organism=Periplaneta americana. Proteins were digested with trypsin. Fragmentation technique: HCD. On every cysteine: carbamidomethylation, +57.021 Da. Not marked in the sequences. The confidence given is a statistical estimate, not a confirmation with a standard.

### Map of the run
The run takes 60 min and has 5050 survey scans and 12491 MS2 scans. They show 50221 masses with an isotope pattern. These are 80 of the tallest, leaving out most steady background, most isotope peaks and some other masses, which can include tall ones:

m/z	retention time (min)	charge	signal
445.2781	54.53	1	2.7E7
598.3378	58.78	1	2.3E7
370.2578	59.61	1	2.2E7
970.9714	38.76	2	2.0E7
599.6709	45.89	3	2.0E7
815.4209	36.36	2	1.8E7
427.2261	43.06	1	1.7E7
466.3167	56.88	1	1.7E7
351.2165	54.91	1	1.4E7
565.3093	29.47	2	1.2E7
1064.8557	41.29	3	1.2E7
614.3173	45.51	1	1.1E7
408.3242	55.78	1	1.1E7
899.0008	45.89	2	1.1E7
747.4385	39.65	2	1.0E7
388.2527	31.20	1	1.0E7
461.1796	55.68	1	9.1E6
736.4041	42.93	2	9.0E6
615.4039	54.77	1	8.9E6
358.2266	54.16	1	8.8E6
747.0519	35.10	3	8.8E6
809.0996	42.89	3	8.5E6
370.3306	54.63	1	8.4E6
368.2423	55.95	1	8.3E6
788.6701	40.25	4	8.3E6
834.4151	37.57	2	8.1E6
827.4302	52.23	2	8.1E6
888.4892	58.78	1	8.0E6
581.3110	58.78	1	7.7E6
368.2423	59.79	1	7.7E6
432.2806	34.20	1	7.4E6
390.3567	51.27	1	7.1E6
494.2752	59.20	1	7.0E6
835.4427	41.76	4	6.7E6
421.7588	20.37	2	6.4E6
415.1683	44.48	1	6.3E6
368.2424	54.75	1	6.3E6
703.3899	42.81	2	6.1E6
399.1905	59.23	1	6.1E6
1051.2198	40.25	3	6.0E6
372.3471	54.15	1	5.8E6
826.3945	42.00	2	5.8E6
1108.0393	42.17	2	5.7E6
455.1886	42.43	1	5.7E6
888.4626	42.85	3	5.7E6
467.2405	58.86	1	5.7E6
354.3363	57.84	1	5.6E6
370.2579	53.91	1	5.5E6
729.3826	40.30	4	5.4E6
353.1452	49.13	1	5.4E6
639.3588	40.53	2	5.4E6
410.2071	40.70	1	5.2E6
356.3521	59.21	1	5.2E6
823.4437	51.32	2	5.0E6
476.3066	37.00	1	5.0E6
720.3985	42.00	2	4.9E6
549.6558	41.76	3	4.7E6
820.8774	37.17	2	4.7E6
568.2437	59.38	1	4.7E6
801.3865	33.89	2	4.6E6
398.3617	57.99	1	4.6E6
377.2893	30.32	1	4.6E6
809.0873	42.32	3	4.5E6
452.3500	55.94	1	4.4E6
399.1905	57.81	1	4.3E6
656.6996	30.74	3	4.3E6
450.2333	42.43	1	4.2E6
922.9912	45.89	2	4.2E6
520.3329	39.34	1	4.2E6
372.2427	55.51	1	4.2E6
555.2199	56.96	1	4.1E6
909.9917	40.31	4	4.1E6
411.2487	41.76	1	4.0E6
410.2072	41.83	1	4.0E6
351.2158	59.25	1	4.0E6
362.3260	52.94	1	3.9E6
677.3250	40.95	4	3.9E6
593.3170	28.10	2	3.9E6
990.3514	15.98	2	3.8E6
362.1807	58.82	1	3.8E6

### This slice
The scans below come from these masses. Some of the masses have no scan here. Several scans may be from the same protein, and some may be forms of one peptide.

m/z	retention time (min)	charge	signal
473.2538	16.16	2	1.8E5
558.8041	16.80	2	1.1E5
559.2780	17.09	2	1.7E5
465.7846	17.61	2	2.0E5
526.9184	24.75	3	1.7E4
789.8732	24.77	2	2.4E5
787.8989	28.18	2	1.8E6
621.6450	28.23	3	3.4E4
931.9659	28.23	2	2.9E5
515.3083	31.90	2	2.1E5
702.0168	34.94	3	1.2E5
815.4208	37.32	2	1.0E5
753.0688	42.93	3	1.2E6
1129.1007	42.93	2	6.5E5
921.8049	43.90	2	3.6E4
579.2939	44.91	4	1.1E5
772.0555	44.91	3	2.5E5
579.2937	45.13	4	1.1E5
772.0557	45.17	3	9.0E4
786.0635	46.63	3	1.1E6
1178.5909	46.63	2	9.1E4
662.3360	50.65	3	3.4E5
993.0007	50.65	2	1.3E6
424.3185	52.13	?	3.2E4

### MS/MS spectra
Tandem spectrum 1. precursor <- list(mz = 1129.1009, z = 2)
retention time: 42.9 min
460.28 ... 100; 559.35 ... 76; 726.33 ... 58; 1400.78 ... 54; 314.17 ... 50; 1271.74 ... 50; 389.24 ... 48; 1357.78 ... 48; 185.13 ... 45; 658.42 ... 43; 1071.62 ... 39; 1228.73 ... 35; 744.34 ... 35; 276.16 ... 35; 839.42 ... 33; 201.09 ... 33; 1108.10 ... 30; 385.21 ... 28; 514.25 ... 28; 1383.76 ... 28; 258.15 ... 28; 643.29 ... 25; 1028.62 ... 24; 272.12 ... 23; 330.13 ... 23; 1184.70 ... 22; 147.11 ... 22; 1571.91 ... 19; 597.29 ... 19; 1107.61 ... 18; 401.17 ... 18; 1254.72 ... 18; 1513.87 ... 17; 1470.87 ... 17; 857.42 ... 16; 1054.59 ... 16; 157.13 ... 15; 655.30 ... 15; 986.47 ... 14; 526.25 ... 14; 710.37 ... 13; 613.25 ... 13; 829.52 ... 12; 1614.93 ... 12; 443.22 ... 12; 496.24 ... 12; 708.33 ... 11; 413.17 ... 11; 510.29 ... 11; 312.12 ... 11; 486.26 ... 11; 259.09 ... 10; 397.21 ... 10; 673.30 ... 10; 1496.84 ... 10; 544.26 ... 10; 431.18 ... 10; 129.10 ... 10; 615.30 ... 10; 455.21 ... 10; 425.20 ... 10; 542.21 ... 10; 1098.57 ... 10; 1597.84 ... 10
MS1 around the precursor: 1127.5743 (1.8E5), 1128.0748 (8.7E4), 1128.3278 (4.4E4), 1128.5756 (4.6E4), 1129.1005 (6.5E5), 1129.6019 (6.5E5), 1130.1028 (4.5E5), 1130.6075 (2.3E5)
Explained peaks:
y1: 147.11
y2: 276.16
y3: 389.24
y4: 460.28
y5: 559.35
y6: 658.42
y7: 829.52
y9: 1071.62
y10: 1184.70
y11: 1271.74
y12: 1400.78
y13: 1513.87
b2: 185.13
b3: 314.17
b4: 385.21
b5: 514.25
b6: 643.29
b7: 744.34
b8: 857.42
b9: 986.47
y1-H2O: 129.10
y2-H2O: 258.15
y9-NH3: 1054.59
y11-NH3: 1254.72
y12-NH3: 1383.76
y13-NH3: 1496.84
b5-H2O: 496.24
b7-H2O: 726.33
b8-H2O: 839.42
a2: 157.13
a5: 486.26
a6: 615.30
AE internal: 201.09
EE internal: 259.09
AEA internal: 272.12
EAE-H2O internal: 312.12
EAE internal: 330.13
AEAE internal: 401.17
AEET internal: 431.18
Shortlist:
#1 LAEAEETIESLNQK(carb)VVALEK (90%)

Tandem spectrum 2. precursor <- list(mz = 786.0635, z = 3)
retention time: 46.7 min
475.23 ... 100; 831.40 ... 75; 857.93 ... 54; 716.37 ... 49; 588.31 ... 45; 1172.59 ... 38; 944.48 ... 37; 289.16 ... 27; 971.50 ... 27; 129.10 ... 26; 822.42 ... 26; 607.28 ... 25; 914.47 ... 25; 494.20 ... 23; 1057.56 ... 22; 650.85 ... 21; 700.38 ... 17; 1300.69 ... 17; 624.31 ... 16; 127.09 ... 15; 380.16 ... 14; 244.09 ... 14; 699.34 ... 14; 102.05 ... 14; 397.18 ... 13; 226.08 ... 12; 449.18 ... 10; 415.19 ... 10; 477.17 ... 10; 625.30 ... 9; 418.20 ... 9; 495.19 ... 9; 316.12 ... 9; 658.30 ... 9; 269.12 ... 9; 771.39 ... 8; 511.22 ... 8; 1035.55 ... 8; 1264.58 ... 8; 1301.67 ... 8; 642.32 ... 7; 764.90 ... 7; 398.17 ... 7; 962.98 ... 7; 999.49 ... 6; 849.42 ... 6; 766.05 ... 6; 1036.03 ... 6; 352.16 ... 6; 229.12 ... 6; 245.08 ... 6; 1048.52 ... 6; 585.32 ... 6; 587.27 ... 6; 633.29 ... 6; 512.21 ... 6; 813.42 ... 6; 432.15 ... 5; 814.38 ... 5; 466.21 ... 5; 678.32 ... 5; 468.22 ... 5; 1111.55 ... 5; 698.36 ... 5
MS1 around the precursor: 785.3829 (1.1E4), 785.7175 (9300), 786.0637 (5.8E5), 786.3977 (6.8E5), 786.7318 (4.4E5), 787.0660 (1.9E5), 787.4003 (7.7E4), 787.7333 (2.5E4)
Explained peaks:
y3: 289.16
y4: 418.20
y5: 475.23
y6: 588.31
y7: 716.37
y8: 831.40
y9: 944.48
y10: 1057.56
y11: 1172.59
y12: 1300.69
y12 2+: 650.85
y13 2+: 700.38
y14 2+: 764.90
y15 2+: 822.42
y16 2+: 857.93
y17 2+: 914.47
y18 2+: 971.50
b2: 244.09
b3: 415.19
b5: 642.32
y7-H2O: 698.36
y7-NH3: 699.34
y8-NH3: 814.38
y16-NH3 2+: 849.42
y18-NH3 2+: 962.98
b2-H2O: 226.08
b3-H2O: 397.18
b3-NH3: 398.17
b4-H2O: 511.22
b4-NH3: 512.21
b5-H2O: 624.31
a1: 102.05
EV internal: 229.12
DE internal: 245.08
ADE internal: 316.12
Shortlist:
#1 ENK(carb)NLADEVKDLLDQIGEGGR (90%)

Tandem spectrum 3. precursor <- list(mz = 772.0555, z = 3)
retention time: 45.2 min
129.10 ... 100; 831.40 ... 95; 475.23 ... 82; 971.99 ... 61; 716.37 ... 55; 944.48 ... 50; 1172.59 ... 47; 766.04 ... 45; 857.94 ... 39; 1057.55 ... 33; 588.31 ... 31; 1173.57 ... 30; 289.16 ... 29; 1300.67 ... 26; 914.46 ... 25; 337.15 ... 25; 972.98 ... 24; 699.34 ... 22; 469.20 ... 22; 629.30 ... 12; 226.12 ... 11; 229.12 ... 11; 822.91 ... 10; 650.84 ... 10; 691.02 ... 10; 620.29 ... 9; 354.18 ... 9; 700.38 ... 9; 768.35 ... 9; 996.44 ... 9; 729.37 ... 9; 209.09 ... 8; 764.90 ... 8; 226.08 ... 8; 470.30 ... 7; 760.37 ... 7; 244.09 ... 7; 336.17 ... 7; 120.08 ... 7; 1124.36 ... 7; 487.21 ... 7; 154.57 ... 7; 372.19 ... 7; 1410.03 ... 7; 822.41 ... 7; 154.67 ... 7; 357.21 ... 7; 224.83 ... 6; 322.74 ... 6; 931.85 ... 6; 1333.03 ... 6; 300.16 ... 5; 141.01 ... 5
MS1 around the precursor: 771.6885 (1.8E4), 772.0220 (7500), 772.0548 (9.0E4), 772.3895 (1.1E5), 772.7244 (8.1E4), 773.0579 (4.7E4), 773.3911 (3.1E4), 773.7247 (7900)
Against scan 2, the neutral mass is about 42.02 Da lighter. Recurring here: scan 2's y11, y12, y12 2+, y13 2+, y14 2+, y15 2+, y16 2+ and y17 2+.
Explained peaks:
y3: 289.16
y5: 475.23
y6: 588.31
y7: 716.37
y8: 831.40
y9: 944.48
y10: 1057.55
y11: 1172.59
y12: 1300.67
y12 2+: 650.84
y13 2+: 700.38
y14 2+: 764.90
y15 2+: 822.41
y16 2+: 857.94
y17 2+: 914.46
y18 2+: 971.99
y19 3+: 691.02
b2: 244.09
b3: 372.19
b4: 487.21
b6 2+: 336.17
b11 2+: 629.30
y7-NH3: 699.34
b2-H2O: 226.08
b3-H2O: 354.18
b4-H2O: 469.20
b7-H2O: 768.35
b11-H2O 2+: 620.29
prec-H2O 3+: 766.04
N(deam)L internal: 229.12
N(deam)LA internal: 300.16
KN(deam)L internal: 357.21
KDLL internal: 470.30
Shortlist:
#1 ENKN(deam)LADEVKDLLDQIGEGGR (99%)

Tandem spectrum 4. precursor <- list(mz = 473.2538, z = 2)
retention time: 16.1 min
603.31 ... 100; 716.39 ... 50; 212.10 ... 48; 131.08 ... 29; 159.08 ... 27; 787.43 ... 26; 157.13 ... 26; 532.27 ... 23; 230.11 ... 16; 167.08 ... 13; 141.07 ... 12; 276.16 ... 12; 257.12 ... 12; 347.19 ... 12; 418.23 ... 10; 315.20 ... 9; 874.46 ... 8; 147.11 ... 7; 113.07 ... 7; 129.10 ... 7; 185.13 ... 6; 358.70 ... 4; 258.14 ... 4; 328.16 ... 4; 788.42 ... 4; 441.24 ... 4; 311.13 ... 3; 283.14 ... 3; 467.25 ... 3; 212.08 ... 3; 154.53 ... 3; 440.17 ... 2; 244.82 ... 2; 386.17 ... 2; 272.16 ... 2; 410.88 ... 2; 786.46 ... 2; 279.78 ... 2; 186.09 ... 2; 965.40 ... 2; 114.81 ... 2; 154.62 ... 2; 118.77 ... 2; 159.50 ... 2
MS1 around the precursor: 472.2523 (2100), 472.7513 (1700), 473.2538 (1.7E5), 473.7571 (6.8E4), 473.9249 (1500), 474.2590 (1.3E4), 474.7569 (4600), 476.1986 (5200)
Explained peaks:
y1: 147.11
y2: 276.16
y3: 347.19
y4: 418.23
y5: 532.27
y6: 603.31
y7: 716.39
y7 2+: 358.70
y8: 787.43
y9: 874.46
b2: 159.08
b3: 230.11
y1-H2O: 129.10
y2-H2O: 258.14
b2-H2O: 141.07
b3-H2O: 212.10
a2: 131.08
AI-CO internal: 157.13
AI internal: 185.13
AN internal: 186.09
ANA internal: 257.12
SAI internal: 272.16
ANAA internal: 328.16
NAAE internal: 386.17
Shortlist:
#1 ASAIANAAEK (99%)

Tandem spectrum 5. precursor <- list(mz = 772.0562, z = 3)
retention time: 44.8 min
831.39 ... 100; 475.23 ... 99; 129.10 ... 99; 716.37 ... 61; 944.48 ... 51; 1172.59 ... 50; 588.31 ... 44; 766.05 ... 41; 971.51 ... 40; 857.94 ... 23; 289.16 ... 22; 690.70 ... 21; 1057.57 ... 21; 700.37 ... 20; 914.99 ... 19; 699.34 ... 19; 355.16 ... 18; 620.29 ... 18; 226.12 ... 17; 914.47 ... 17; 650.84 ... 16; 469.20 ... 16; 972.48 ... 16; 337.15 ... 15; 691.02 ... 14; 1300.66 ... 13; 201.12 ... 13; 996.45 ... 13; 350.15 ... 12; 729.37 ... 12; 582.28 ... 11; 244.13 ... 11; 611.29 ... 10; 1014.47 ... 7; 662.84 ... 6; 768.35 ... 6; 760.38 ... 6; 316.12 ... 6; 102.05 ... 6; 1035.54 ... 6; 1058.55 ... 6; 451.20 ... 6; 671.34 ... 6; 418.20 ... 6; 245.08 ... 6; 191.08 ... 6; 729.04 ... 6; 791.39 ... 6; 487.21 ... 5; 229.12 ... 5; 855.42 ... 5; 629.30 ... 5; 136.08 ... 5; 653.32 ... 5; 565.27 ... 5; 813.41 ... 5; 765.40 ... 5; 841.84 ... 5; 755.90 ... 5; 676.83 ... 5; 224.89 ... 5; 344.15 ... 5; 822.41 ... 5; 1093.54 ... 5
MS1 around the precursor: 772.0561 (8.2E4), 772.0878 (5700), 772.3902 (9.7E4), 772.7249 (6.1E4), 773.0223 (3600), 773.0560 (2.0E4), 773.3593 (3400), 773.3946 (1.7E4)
Same precursor as scan 3 and at about the same time. A modification may sit on another residue here, which would move the fragments between the two sites. The peaks in common include that scan's y9, y10, y11, y12, y12 2+, y15 2+, y16 2+ and y17 2+.
Explained peaks:
y3: 289.16
y4: 418.20
y5: 475.23
y6: 588.31
y7: 716.37
y8: 831.39
y9: 944.48
y10: 1057.57
y11: 1172.59
y12: 1300.66
y12 2+: 650.84
y15 2+: 822.41
y16 2+: 857.94
y17 2+: 914.47
y18 2+: 971.51
y19 2+: 1035.54
y20 3+: 729.04
b2: 245.08
b4: 487.21
b6: 671.34
b9: 1014.47
b11 2+: 629.30
y7-NH3: 699.34
y14-H2O 2+: 755.90
y15-H2O 2+: 813.41
b3-H2O: 355.16
b4-H2O: 469.20
b5-H2O: 582.28
b6-H2O: 653.32
b7-H2O: 768.35
b9-H2O: 996.45
b11-H2O 2+: 620.29
b12-H2O 2+: 676.83
b14-NH3 2+: 791.39
b15-NH3 2+: 855.42
a1: 102.05
prec-H2O 3+: 766.05
EV-CO internal: 201.12
EV internal: 229.12
N(deam)K internal: 244.13
DEV internal: 344.15
y20 3+ isotope: 729.37
Shortlist:
#1 EN(deam)KNLADEVKDLLDQIGEGGR (98%)

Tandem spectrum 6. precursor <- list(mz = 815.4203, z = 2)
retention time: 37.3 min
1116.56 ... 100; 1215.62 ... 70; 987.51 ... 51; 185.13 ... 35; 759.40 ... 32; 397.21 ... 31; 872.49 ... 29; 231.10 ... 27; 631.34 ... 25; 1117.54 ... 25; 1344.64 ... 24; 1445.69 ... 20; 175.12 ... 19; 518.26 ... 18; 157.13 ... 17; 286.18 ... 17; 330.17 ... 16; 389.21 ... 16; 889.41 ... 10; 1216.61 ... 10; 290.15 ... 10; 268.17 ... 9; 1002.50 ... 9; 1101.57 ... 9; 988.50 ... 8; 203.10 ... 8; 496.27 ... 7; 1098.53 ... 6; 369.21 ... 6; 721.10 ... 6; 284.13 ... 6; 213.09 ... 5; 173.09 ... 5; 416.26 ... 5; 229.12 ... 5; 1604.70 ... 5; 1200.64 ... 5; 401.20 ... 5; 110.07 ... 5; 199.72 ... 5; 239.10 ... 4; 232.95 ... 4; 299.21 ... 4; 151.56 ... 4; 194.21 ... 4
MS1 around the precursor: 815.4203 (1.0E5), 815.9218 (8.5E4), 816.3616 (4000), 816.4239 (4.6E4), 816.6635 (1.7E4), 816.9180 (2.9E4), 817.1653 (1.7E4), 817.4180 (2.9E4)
Explained peaks:
y1: 175.12
y2: 290.15
y3: 389.21
y4: 518.26
y5: 631.34
y6: 759.40
y7: 872.49
y8: 987.51
y9: 1116.56
y10: 1215.62
b2: 185.13
b3: 286.18
y9-H2O: 1098.53
b3-H2O: 268.17
b4-H2O: 397.21
b5-H2O: 496.27
a2: 157.13
AT internal: 173.09
TE-CO internal: 203.10
TE-H2O internal: 213.09
EV internal: 229.12
TE internal: 231.10
TEV internal: 330.17
ATEV internal: 401.20
Shortlist:
#1 LATEVEDLQLEVDR (99%)

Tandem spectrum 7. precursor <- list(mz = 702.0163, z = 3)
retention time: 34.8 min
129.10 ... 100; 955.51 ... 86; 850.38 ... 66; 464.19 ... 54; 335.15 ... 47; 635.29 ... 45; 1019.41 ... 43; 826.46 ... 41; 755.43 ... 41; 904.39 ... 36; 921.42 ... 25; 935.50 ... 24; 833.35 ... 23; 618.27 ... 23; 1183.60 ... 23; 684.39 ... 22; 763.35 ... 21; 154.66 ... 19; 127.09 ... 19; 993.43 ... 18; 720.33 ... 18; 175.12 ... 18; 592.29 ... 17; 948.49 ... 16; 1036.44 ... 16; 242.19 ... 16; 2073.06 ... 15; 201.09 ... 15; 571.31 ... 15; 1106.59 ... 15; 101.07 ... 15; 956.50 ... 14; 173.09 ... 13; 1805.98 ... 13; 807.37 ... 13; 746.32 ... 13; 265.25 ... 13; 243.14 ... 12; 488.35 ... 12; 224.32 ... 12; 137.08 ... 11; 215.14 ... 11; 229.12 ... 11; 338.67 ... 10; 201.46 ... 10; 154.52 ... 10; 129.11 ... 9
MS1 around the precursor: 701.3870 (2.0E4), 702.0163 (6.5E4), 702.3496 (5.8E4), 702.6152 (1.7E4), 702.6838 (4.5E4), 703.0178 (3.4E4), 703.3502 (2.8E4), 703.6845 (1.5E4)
Explained peaks:
y1: 175.12
y2: 335.15
y3: 464.19
y4: 635.29
y5: 763.35
y6: 850.38
y7: 921.42
y8: 1036.44
b2: 242.19
b5: 571.31
b6: 684.39
b7: 755.43
b8: 826.46
b9: 955.51
b11: 1183.60
y4-NH3: 618.27
y5-NH3: 746.32
y6-NH3: 833.35
y7-NH3: 904.39
y8-NH3: 1019.41
AE-CO internal: 173.09
AE internal: 201.09
DL internal: 229.12
immonium Q: 101.07
Shortlist:
#1 LKVDDLAAELDASQK(carb)ECR (90%)

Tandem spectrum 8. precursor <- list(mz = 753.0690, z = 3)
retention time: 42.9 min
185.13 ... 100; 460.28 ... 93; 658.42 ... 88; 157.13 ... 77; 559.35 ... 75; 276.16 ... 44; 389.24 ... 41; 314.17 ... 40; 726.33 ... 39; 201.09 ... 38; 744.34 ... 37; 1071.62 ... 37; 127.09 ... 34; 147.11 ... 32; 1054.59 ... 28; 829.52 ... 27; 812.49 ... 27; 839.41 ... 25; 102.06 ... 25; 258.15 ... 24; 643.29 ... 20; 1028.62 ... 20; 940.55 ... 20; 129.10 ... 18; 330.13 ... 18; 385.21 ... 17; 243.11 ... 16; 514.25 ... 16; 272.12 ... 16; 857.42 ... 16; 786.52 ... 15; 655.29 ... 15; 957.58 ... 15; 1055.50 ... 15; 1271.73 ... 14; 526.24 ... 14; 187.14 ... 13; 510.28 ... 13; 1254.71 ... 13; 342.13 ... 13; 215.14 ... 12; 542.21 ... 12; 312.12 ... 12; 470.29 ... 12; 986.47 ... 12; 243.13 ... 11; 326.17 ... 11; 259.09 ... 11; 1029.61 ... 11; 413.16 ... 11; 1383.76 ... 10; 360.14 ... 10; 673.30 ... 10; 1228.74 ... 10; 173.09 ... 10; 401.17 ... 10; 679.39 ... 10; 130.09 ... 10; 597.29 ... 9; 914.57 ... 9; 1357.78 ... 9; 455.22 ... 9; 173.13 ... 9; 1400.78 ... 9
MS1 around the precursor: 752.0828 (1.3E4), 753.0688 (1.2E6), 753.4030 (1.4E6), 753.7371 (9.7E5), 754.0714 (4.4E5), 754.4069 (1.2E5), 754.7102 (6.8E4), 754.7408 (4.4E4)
The same neutral mass as scan 1, in a different charge state and at about the same time. Recurring here: that scan's y3, y4, y5, y6, y7, y9, y11 and y12.
Explained peaks:
y1: 147.11
y2: 276.16
y3: 389.24
y4: 460.28
y5: 559.35
y6: 658.42
y7: 829.52
y8: 957.58
y9: 1071.62
y11: 1271.73
y12: 1400.78
b2: 185.13
b3: 314.17
b4: 385.21
b5: 514.25
b6: 643.29
b7: 744.34
b8: 857.42
b9: 986.47
y1-H2O: 129.10
y1-NH3: 130.09
y2-H2O: 258.15
y7-NH3: 812.49
y8-NH3: 940.55
y8-H2O 2+: 470.29
y9-NH3: 1054.59
y11-NH3: 1254.71
y12-NH3: 1383.76
b7-H2O: 726.33
b8-H2O: 839.41
b10-H2O: 1055.50
a2: 157.13
AE-CO internal: 173.09
TI-CO internal: 187.14
AE internal: 201.09
TI internal: 215.14
NQ internal: 243.11
IE internal: 243.13
EE internal: 259.09
AEA internal: 272.12
EAE-H2O internal: 312.12
EAE internal: 330.13
EET-H2O internal: 342.13
EET internal: 360.14
AEAE internal: 401.17
immonium E: 102.06
Shortlist:
#1 LAEAEETIESLNQK(carb)VVALEK (90%)

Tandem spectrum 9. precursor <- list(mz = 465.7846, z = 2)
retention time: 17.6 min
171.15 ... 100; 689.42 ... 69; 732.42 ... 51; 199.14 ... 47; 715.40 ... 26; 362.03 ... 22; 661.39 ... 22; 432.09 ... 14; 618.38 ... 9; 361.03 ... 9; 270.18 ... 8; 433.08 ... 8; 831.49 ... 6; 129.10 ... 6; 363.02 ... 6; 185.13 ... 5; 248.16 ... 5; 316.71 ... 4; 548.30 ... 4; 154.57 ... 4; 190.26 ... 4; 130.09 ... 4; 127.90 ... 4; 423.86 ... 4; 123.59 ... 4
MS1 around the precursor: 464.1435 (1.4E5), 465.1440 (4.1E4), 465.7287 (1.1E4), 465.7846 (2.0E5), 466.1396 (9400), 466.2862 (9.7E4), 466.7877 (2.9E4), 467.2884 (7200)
Explained peaks:
y2: 248.16
y4: 548.30
y5: 661.39
y6: 732.42
y7: 831.49
b2: 199.14
b3: 270.18
y1-H2O: 129.10
y1-NH3: 130.09
y6-NH3: 715.40
a2: 171.15
AL internal: 185.13
Shortlist:
#1 VVALEK(carb)TK (90%)

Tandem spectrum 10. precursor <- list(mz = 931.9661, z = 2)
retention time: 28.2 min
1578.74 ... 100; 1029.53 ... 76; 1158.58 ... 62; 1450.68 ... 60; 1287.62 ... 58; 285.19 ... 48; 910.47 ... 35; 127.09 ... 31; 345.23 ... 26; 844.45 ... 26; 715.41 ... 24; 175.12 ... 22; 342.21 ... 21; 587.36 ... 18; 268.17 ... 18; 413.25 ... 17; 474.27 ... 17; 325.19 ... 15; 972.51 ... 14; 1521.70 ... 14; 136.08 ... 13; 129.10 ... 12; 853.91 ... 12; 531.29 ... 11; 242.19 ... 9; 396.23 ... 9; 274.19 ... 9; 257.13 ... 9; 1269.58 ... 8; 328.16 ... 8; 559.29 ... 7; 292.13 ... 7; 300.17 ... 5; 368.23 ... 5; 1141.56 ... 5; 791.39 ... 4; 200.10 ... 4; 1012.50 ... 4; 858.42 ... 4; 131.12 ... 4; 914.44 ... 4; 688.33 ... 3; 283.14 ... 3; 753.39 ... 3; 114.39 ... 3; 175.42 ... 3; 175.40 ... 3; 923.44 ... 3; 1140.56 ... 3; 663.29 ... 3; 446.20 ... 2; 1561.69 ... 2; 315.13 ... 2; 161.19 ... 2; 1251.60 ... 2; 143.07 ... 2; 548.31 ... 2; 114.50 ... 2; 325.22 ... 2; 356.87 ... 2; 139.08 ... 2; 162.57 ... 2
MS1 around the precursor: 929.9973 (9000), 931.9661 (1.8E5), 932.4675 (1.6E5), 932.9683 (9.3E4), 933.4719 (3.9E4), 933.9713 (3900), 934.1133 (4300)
Explained peaks:
y1: 175.12
y2: 274.19
y3: 345.23
y4: 474.27
y5: 587.36
y6: 715.41
y7: 844.45
y8: 972.51
y9: 1029.53
y10: 1158.58
y11: 1287.62
y12: 1450.68
y13: 1521.70
y14: 1578.74
b2: 285.19
b3: 342.21
b4: 413.25
y9-NH3: 1012.50
y10-H2O: 1140.56
y10-NH3: 1141.56
b2-NH3: 268.17
b3-NH3: 325.19
b4-NH3: 396.23
b5-NH3: 559.29
b6-NH3: 688.33
GAY internal: 292.13
K(carb)GA internal: 300.17
EGQ internal: 315.13
immonium Y: 136.08
Shortlist:
#1 LK(carb)GAYEEGQEQLEAVR (90%)

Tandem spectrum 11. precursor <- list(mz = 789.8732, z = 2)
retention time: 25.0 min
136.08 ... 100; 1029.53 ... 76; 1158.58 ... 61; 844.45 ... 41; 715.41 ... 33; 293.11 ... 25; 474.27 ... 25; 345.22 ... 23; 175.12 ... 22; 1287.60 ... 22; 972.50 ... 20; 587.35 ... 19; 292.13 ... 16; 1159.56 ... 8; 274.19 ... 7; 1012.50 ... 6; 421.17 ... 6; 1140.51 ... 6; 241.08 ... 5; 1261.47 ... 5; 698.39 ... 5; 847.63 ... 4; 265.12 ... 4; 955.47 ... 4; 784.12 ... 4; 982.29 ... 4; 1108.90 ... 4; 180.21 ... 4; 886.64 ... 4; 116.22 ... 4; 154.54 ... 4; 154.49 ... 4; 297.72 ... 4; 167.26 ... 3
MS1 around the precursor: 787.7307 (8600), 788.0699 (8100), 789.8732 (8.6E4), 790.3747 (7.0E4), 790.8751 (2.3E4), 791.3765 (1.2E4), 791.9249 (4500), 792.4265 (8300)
Compared with scan 10, the neutral mass is about 284.19 Da lighter. Shared peaks include scan 10's y3, y4, y5, y6, y7, y8, y9 and y10.
Explained peaks:
y1: 175.12
y2: 274.19
y3: 345.22
y4: 474.27
y5: 587.35
y6: 715.41
y7: 844.45
y8: 972.50
y9: 1029.53
y10: 1158.58
b3: 292.13
b4: 421.17
y6-NH3: 698.39
y9-NH3: 1012.50
YE-CO internal: 265.12
YE internal: 293.11
immonium Y: 136.08
Shortlist:
#1 GAYEEGQEQLEAVR (99%)

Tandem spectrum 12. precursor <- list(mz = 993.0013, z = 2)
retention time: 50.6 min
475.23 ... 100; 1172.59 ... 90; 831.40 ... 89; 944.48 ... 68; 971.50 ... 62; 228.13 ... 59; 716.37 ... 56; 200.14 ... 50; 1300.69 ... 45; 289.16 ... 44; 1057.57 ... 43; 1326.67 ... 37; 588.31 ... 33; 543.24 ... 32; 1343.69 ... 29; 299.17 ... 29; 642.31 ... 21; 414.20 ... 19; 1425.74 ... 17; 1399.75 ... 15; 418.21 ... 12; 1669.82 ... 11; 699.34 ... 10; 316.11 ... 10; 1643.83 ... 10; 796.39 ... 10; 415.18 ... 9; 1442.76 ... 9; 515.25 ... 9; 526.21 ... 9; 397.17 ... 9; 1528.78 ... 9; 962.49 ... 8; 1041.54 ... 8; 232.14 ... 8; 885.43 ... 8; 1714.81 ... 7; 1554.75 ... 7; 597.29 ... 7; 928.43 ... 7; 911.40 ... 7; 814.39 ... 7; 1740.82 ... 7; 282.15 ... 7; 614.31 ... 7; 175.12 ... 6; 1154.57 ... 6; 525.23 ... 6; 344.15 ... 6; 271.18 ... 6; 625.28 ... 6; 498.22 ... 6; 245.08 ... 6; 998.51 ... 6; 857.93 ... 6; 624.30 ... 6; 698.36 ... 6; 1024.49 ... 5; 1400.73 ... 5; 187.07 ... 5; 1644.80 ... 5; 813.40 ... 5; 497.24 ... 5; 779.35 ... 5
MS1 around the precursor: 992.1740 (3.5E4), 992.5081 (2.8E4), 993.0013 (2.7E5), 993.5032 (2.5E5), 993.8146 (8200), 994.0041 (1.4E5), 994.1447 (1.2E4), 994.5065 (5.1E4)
Against scan 2, the neutral mass is about 371.18 Da lighter. Shared peaks include that scan's y4, y5, y6, y7, y8, y9, y10 and y11.
Explained peaks:
y1: 175.12
y2: 232.14
y3: 289.16
y4: 418.21
y5: 475.23
y6: 588.31
y7: 716.37
y8: 831.40
y9: 944.48
y10: 1057.57
y11: 1172.59
y12: 1343.69
y13: 1442.76
b2: 228.13
b3: 299.17
b4: 414.20
b5: 543.24
b6: 642.31
b8: 928.43
y7-H2O: 698.36
y12-NH3: 1326.67
y13-NH3: 1425.74
y15-NH3: 1669.82
b3-NH3: 282.15
b4-NH3: 397.17
b5-H2O: 525.23
b5-NH3: 526.21
b6-H2O: 624.30
b6-NH3: 625.28
b7-NH3: 796.39
b9-NH3: 1024.49
a2: 200.14
a3: 271.18
a5: 515.25
a6: 614.31
AD internal: 187.07
DE internal: 245.08
ADE internal: 316.11
DEV internal: 344.15
ADEV internal: 415.18
Shortlist:
#1 NLADEVK(carb)DLLDQIGEGGR (90%)

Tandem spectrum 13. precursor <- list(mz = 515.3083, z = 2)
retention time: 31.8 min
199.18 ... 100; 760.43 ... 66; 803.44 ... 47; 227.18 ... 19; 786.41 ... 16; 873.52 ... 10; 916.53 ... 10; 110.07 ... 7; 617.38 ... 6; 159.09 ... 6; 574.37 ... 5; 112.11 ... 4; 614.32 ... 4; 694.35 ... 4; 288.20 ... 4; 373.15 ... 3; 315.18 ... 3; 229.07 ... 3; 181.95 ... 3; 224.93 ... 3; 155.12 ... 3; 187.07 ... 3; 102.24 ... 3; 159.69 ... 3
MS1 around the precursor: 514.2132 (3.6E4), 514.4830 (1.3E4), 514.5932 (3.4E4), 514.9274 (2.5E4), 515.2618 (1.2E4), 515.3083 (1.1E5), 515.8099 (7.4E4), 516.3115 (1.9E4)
Explained peaks:
y4: 617.38
y6: 803.44
y7: 916.53
b2: 227.18
y6-NH3: 786.41
a2: 199.18
GE internal: 187.07
WK internal: 315.18
GEW internal: 373.15
immonium W: 159.09
Shortlist:
#1 IIGEWKLK(carb) (25%)
#2 IIGEWK(carb)LK (15%)

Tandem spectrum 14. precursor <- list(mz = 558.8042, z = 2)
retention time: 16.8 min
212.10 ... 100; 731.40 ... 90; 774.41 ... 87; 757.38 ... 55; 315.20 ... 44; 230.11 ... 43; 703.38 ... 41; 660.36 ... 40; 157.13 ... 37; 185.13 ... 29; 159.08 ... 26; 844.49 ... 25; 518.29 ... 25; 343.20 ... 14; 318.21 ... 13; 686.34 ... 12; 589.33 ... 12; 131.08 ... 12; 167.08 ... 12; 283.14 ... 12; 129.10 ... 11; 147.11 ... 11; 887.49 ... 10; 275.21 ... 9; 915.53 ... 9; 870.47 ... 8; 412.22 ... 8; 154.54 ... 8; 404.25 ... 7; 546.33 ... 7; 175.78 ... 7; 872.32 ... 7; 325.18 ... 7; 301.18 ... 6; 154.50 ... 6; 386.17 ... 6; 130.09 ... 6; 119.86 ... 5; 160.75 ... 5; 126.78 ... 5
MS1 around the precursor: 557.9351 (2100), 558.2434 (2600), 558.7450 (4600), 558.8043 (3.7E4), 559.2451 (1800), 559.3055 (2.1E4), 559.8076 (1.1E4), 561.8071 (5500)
Compared with scan 4, this peptide measures about 171.10 Da heavier. The peaks in common include that scan's b2, b3 and y1. Shifted by that mass: that scan's y3 to 518.29 (y4 here), y4 to 589.33 (y5 here), y5 to 703.38 (y6 here), y6 to 774.41 (y7 here), y7 to 887.49 (y8 here).
Explained peaks:
y1: 147.11
y2: 318.21
y4: 518.29
y5: 589.33
y6: 703.38
y7: 774.41
y8: 887.49
b2: 159.08
b3: 230.11
b4: 343.20
y1-H2O: 129.10
y1-NH3: 130.09
y2-NH3: 301.18
y6-NH3: 686.34
y7-NH3: 757.38
y8-NH3: 870.47
b3-H2O: 212.10
b4-H2O: 325.18
a2: 131.08
a4: 315.20
AI-CO internal: 157.13
AI internal: 185.13
NAAE internal: 386.17
Shortlist:
#1 ASAIANAAEK(carb)K (90%)

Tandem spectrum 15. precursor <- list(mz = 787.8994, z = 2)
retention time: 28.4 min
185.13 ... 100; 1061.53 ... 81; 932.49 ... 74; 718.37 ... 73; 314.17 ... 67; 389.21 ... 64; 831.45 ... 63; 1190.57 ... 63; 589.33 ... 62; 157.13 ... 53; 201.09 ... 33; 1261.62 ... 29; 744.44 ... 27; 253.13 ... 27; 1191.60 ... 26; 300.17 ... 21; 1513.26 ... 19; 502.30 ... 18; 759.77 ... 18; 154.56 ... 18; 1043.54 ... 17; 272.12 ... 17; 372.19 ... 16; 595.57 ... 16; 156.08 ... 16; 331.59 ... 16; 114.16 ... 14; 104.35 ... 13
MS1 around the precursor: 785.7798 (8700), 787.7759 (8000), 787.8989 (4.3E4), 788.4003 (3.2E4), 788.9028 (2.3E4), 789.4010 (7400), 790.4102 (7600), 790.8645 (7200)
Relative to scan 8, this peptide measures about 682.40 Da lighter. Shared peaks include scan 8's b2 and b3. Shifted by that mass: that scan's y9 to 389.21 (y3 here), y11 to 589.33 (y5 here), y12 to 718.37 (y6 here).
Explained peaks:
y3: 389.21
y4: 502.30
y5: 589.33
y6: 718.37
y7: 831.45
y8: 932.49
y9: 1061.53
y10: 1190.57
y11: 1261.62
b2: 185.13
b3: 314.17
y3-NH3: 372.19
y9-H2O: 1043.54
a2: 157.13
AE internal: 201.09
AEA internal: 272.12
Shortlist:
#1 LAEAEETIESLNQK (99%)

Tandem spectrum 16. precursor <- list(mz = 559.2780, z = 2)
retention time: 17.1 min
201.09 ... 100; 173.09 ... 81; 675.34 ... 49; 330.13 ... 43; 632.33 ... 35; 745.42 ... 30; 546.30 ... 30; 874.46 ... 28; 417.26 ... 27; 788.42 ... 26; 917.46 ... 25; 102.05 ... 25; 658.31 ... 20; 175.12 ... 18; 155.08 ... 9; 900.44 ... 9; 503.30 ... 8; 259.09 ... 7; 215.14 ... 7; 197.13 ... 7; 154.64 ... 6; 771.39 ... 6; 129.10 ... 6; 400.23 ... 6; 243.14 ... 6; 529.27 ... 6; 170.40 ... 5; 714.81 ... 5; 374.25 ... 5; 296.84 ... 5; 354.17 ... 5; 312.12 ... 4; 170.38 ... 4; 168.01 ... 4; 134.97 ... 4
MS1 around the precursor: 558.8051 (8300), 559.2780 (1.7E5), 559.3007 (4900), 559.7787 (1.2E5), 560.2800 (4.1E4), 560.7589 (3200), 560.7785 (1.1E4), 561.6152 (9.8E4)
Explained peaks:
y1: 175.12
y3: 417.26
y4: 546.30
y5: 675.34
y6: 788.42
y7: 917.46
b2: 201.09
b3: 330.13
y3-NH3: 400.23
y4-NH3: 529.27
y5-NH3: 658.31
y6-NH3: 771.39
y7-NH3: 900.44
b3-H2O: 312.12
a2: 173.09
EL-CO internal: 215.14
EL internal: 243.14
EE internal: 259.09
immonium E: 102.05
Shortlist:
#1 AEELEEAK(carb)R (90%)

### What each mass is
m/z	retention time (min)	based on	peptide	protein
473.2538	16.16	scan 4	ASAIANAAEK	Myosin heavy chain, muscle (A0ABQ8SHU0)
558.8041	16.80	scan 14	ASAIANAAEK(carb)K	Myosin heavy chain, muscle (A0ABQ8SHU0)
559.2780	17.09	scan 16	AEELEEAK(carb)R	Myosin heavy chain, muscle (A0ABQ8SHU0)
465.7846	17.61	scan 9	VVALEK(carb)TK	Myosin heavy chain, muscle (A0ABQ8SHU0)
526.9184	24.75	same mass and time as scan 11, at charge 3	GAYEEGQEQLEAVR	Myosin heavy chain, muscle (A0ABQ8SHU0)
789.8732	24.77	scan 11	GAYEEGQEQLEAVR	Myosin heavy chain, muscle (A0ABQ8SHU0)
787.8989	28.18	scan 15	LAEAEETIESLNQK	Myosin heavy chain, muscle (A0ABQ8SHU0)
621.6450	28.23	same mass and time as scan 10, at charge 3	LK(carb)GAYEEGQEQLEAVR	Myosin heavy chain, muscle (A0ABQ8SHU0)
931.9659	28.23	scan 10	LK(carb)GAYEEGQEQLEAVR	Myosin heavy chain, muscle (A0ABQ8SHU0)
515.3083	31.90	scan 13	IIGEWKLK(carb) (only a guess)	Myosin heavy chain, muscle (A0ABQ8SHU0), if the peptide is right
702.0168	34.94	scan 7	LKVDDLAAELDASQK(carb)ECR	Myosin heavy chain, muscle (A0ABQ8SHU0)
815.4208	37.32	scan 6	LATEVEDLQLEVDR	Myosin heavy chain, muscle (A0ABQ8SHU0)
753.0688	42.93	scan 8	LAEAEETIESLNQK(carb)VVALEK	Myosin heavy chain, muscle (A0ABQ8SHU0)
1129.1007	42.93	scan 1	LAEAEETIESLNQK(carb)VVALEK	Myosin heavy chain, muscle (A0ABQ8SHU0)
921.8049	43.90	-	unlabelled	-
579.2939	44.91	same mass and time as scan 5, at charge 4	EN(deam)KNLADEVKDLLDQIGEGGR	Myosin heavy chain, muscle (A0ABQ8SHU0)
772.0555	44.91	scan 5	EN(deam)KNLADEVKDLLDQIGEGGR	Myosin heavy chain, muscle (A0ABQ8SHU0)
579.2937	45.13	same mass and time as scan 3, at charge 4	ENKN(deam)LADEVKDLLDQIGEGGR	Myosin heavy chain, muscle (A0ABQ8SHU0)
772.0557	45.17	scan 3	ENKN(deam)LADEVKDLLDQIGEGGR	Myosin heavy chain, muscle (A0ABQ8SHU0)
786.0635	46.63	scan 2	ENK(carb)NLADEVKDLLDQIGEGGR	Myosin heavy chain, muscle (A0ABQ8SHU0)
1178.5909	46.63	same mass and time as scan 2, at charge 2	ENK(carb)NLADEVKDLLDQIGEGGR	Myosin heavy chain, muscle (A0ABQ8SHU0)
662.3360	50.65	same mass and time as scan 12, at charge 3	NLADEVK(carb)DLLDQIGEGGR	Myosin heavy chain, muscle (A0ABQ8SHU0)
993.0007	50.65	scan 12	NLADEVK(carb)DLLDQIGEGGR	Myosin heavy chain, muscle (A0ABQ8SHU0)
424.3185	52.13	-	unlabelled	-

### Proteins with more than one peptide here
- Scans 1, 2, 3, 4, 5, 6, 7, 8, 9, 10, 11, 12, 14, 15 and 16: 12 peptides of Myosin heavy chain, muscle (ANN_16030, A0ABQ8SHU0). These scans cover residues 2067-2075, 2081-2102, 2105-2129, 2142-2159, 2168-2183 and 2185-2205 of its 2648 residues. Scan 13 may belong here too.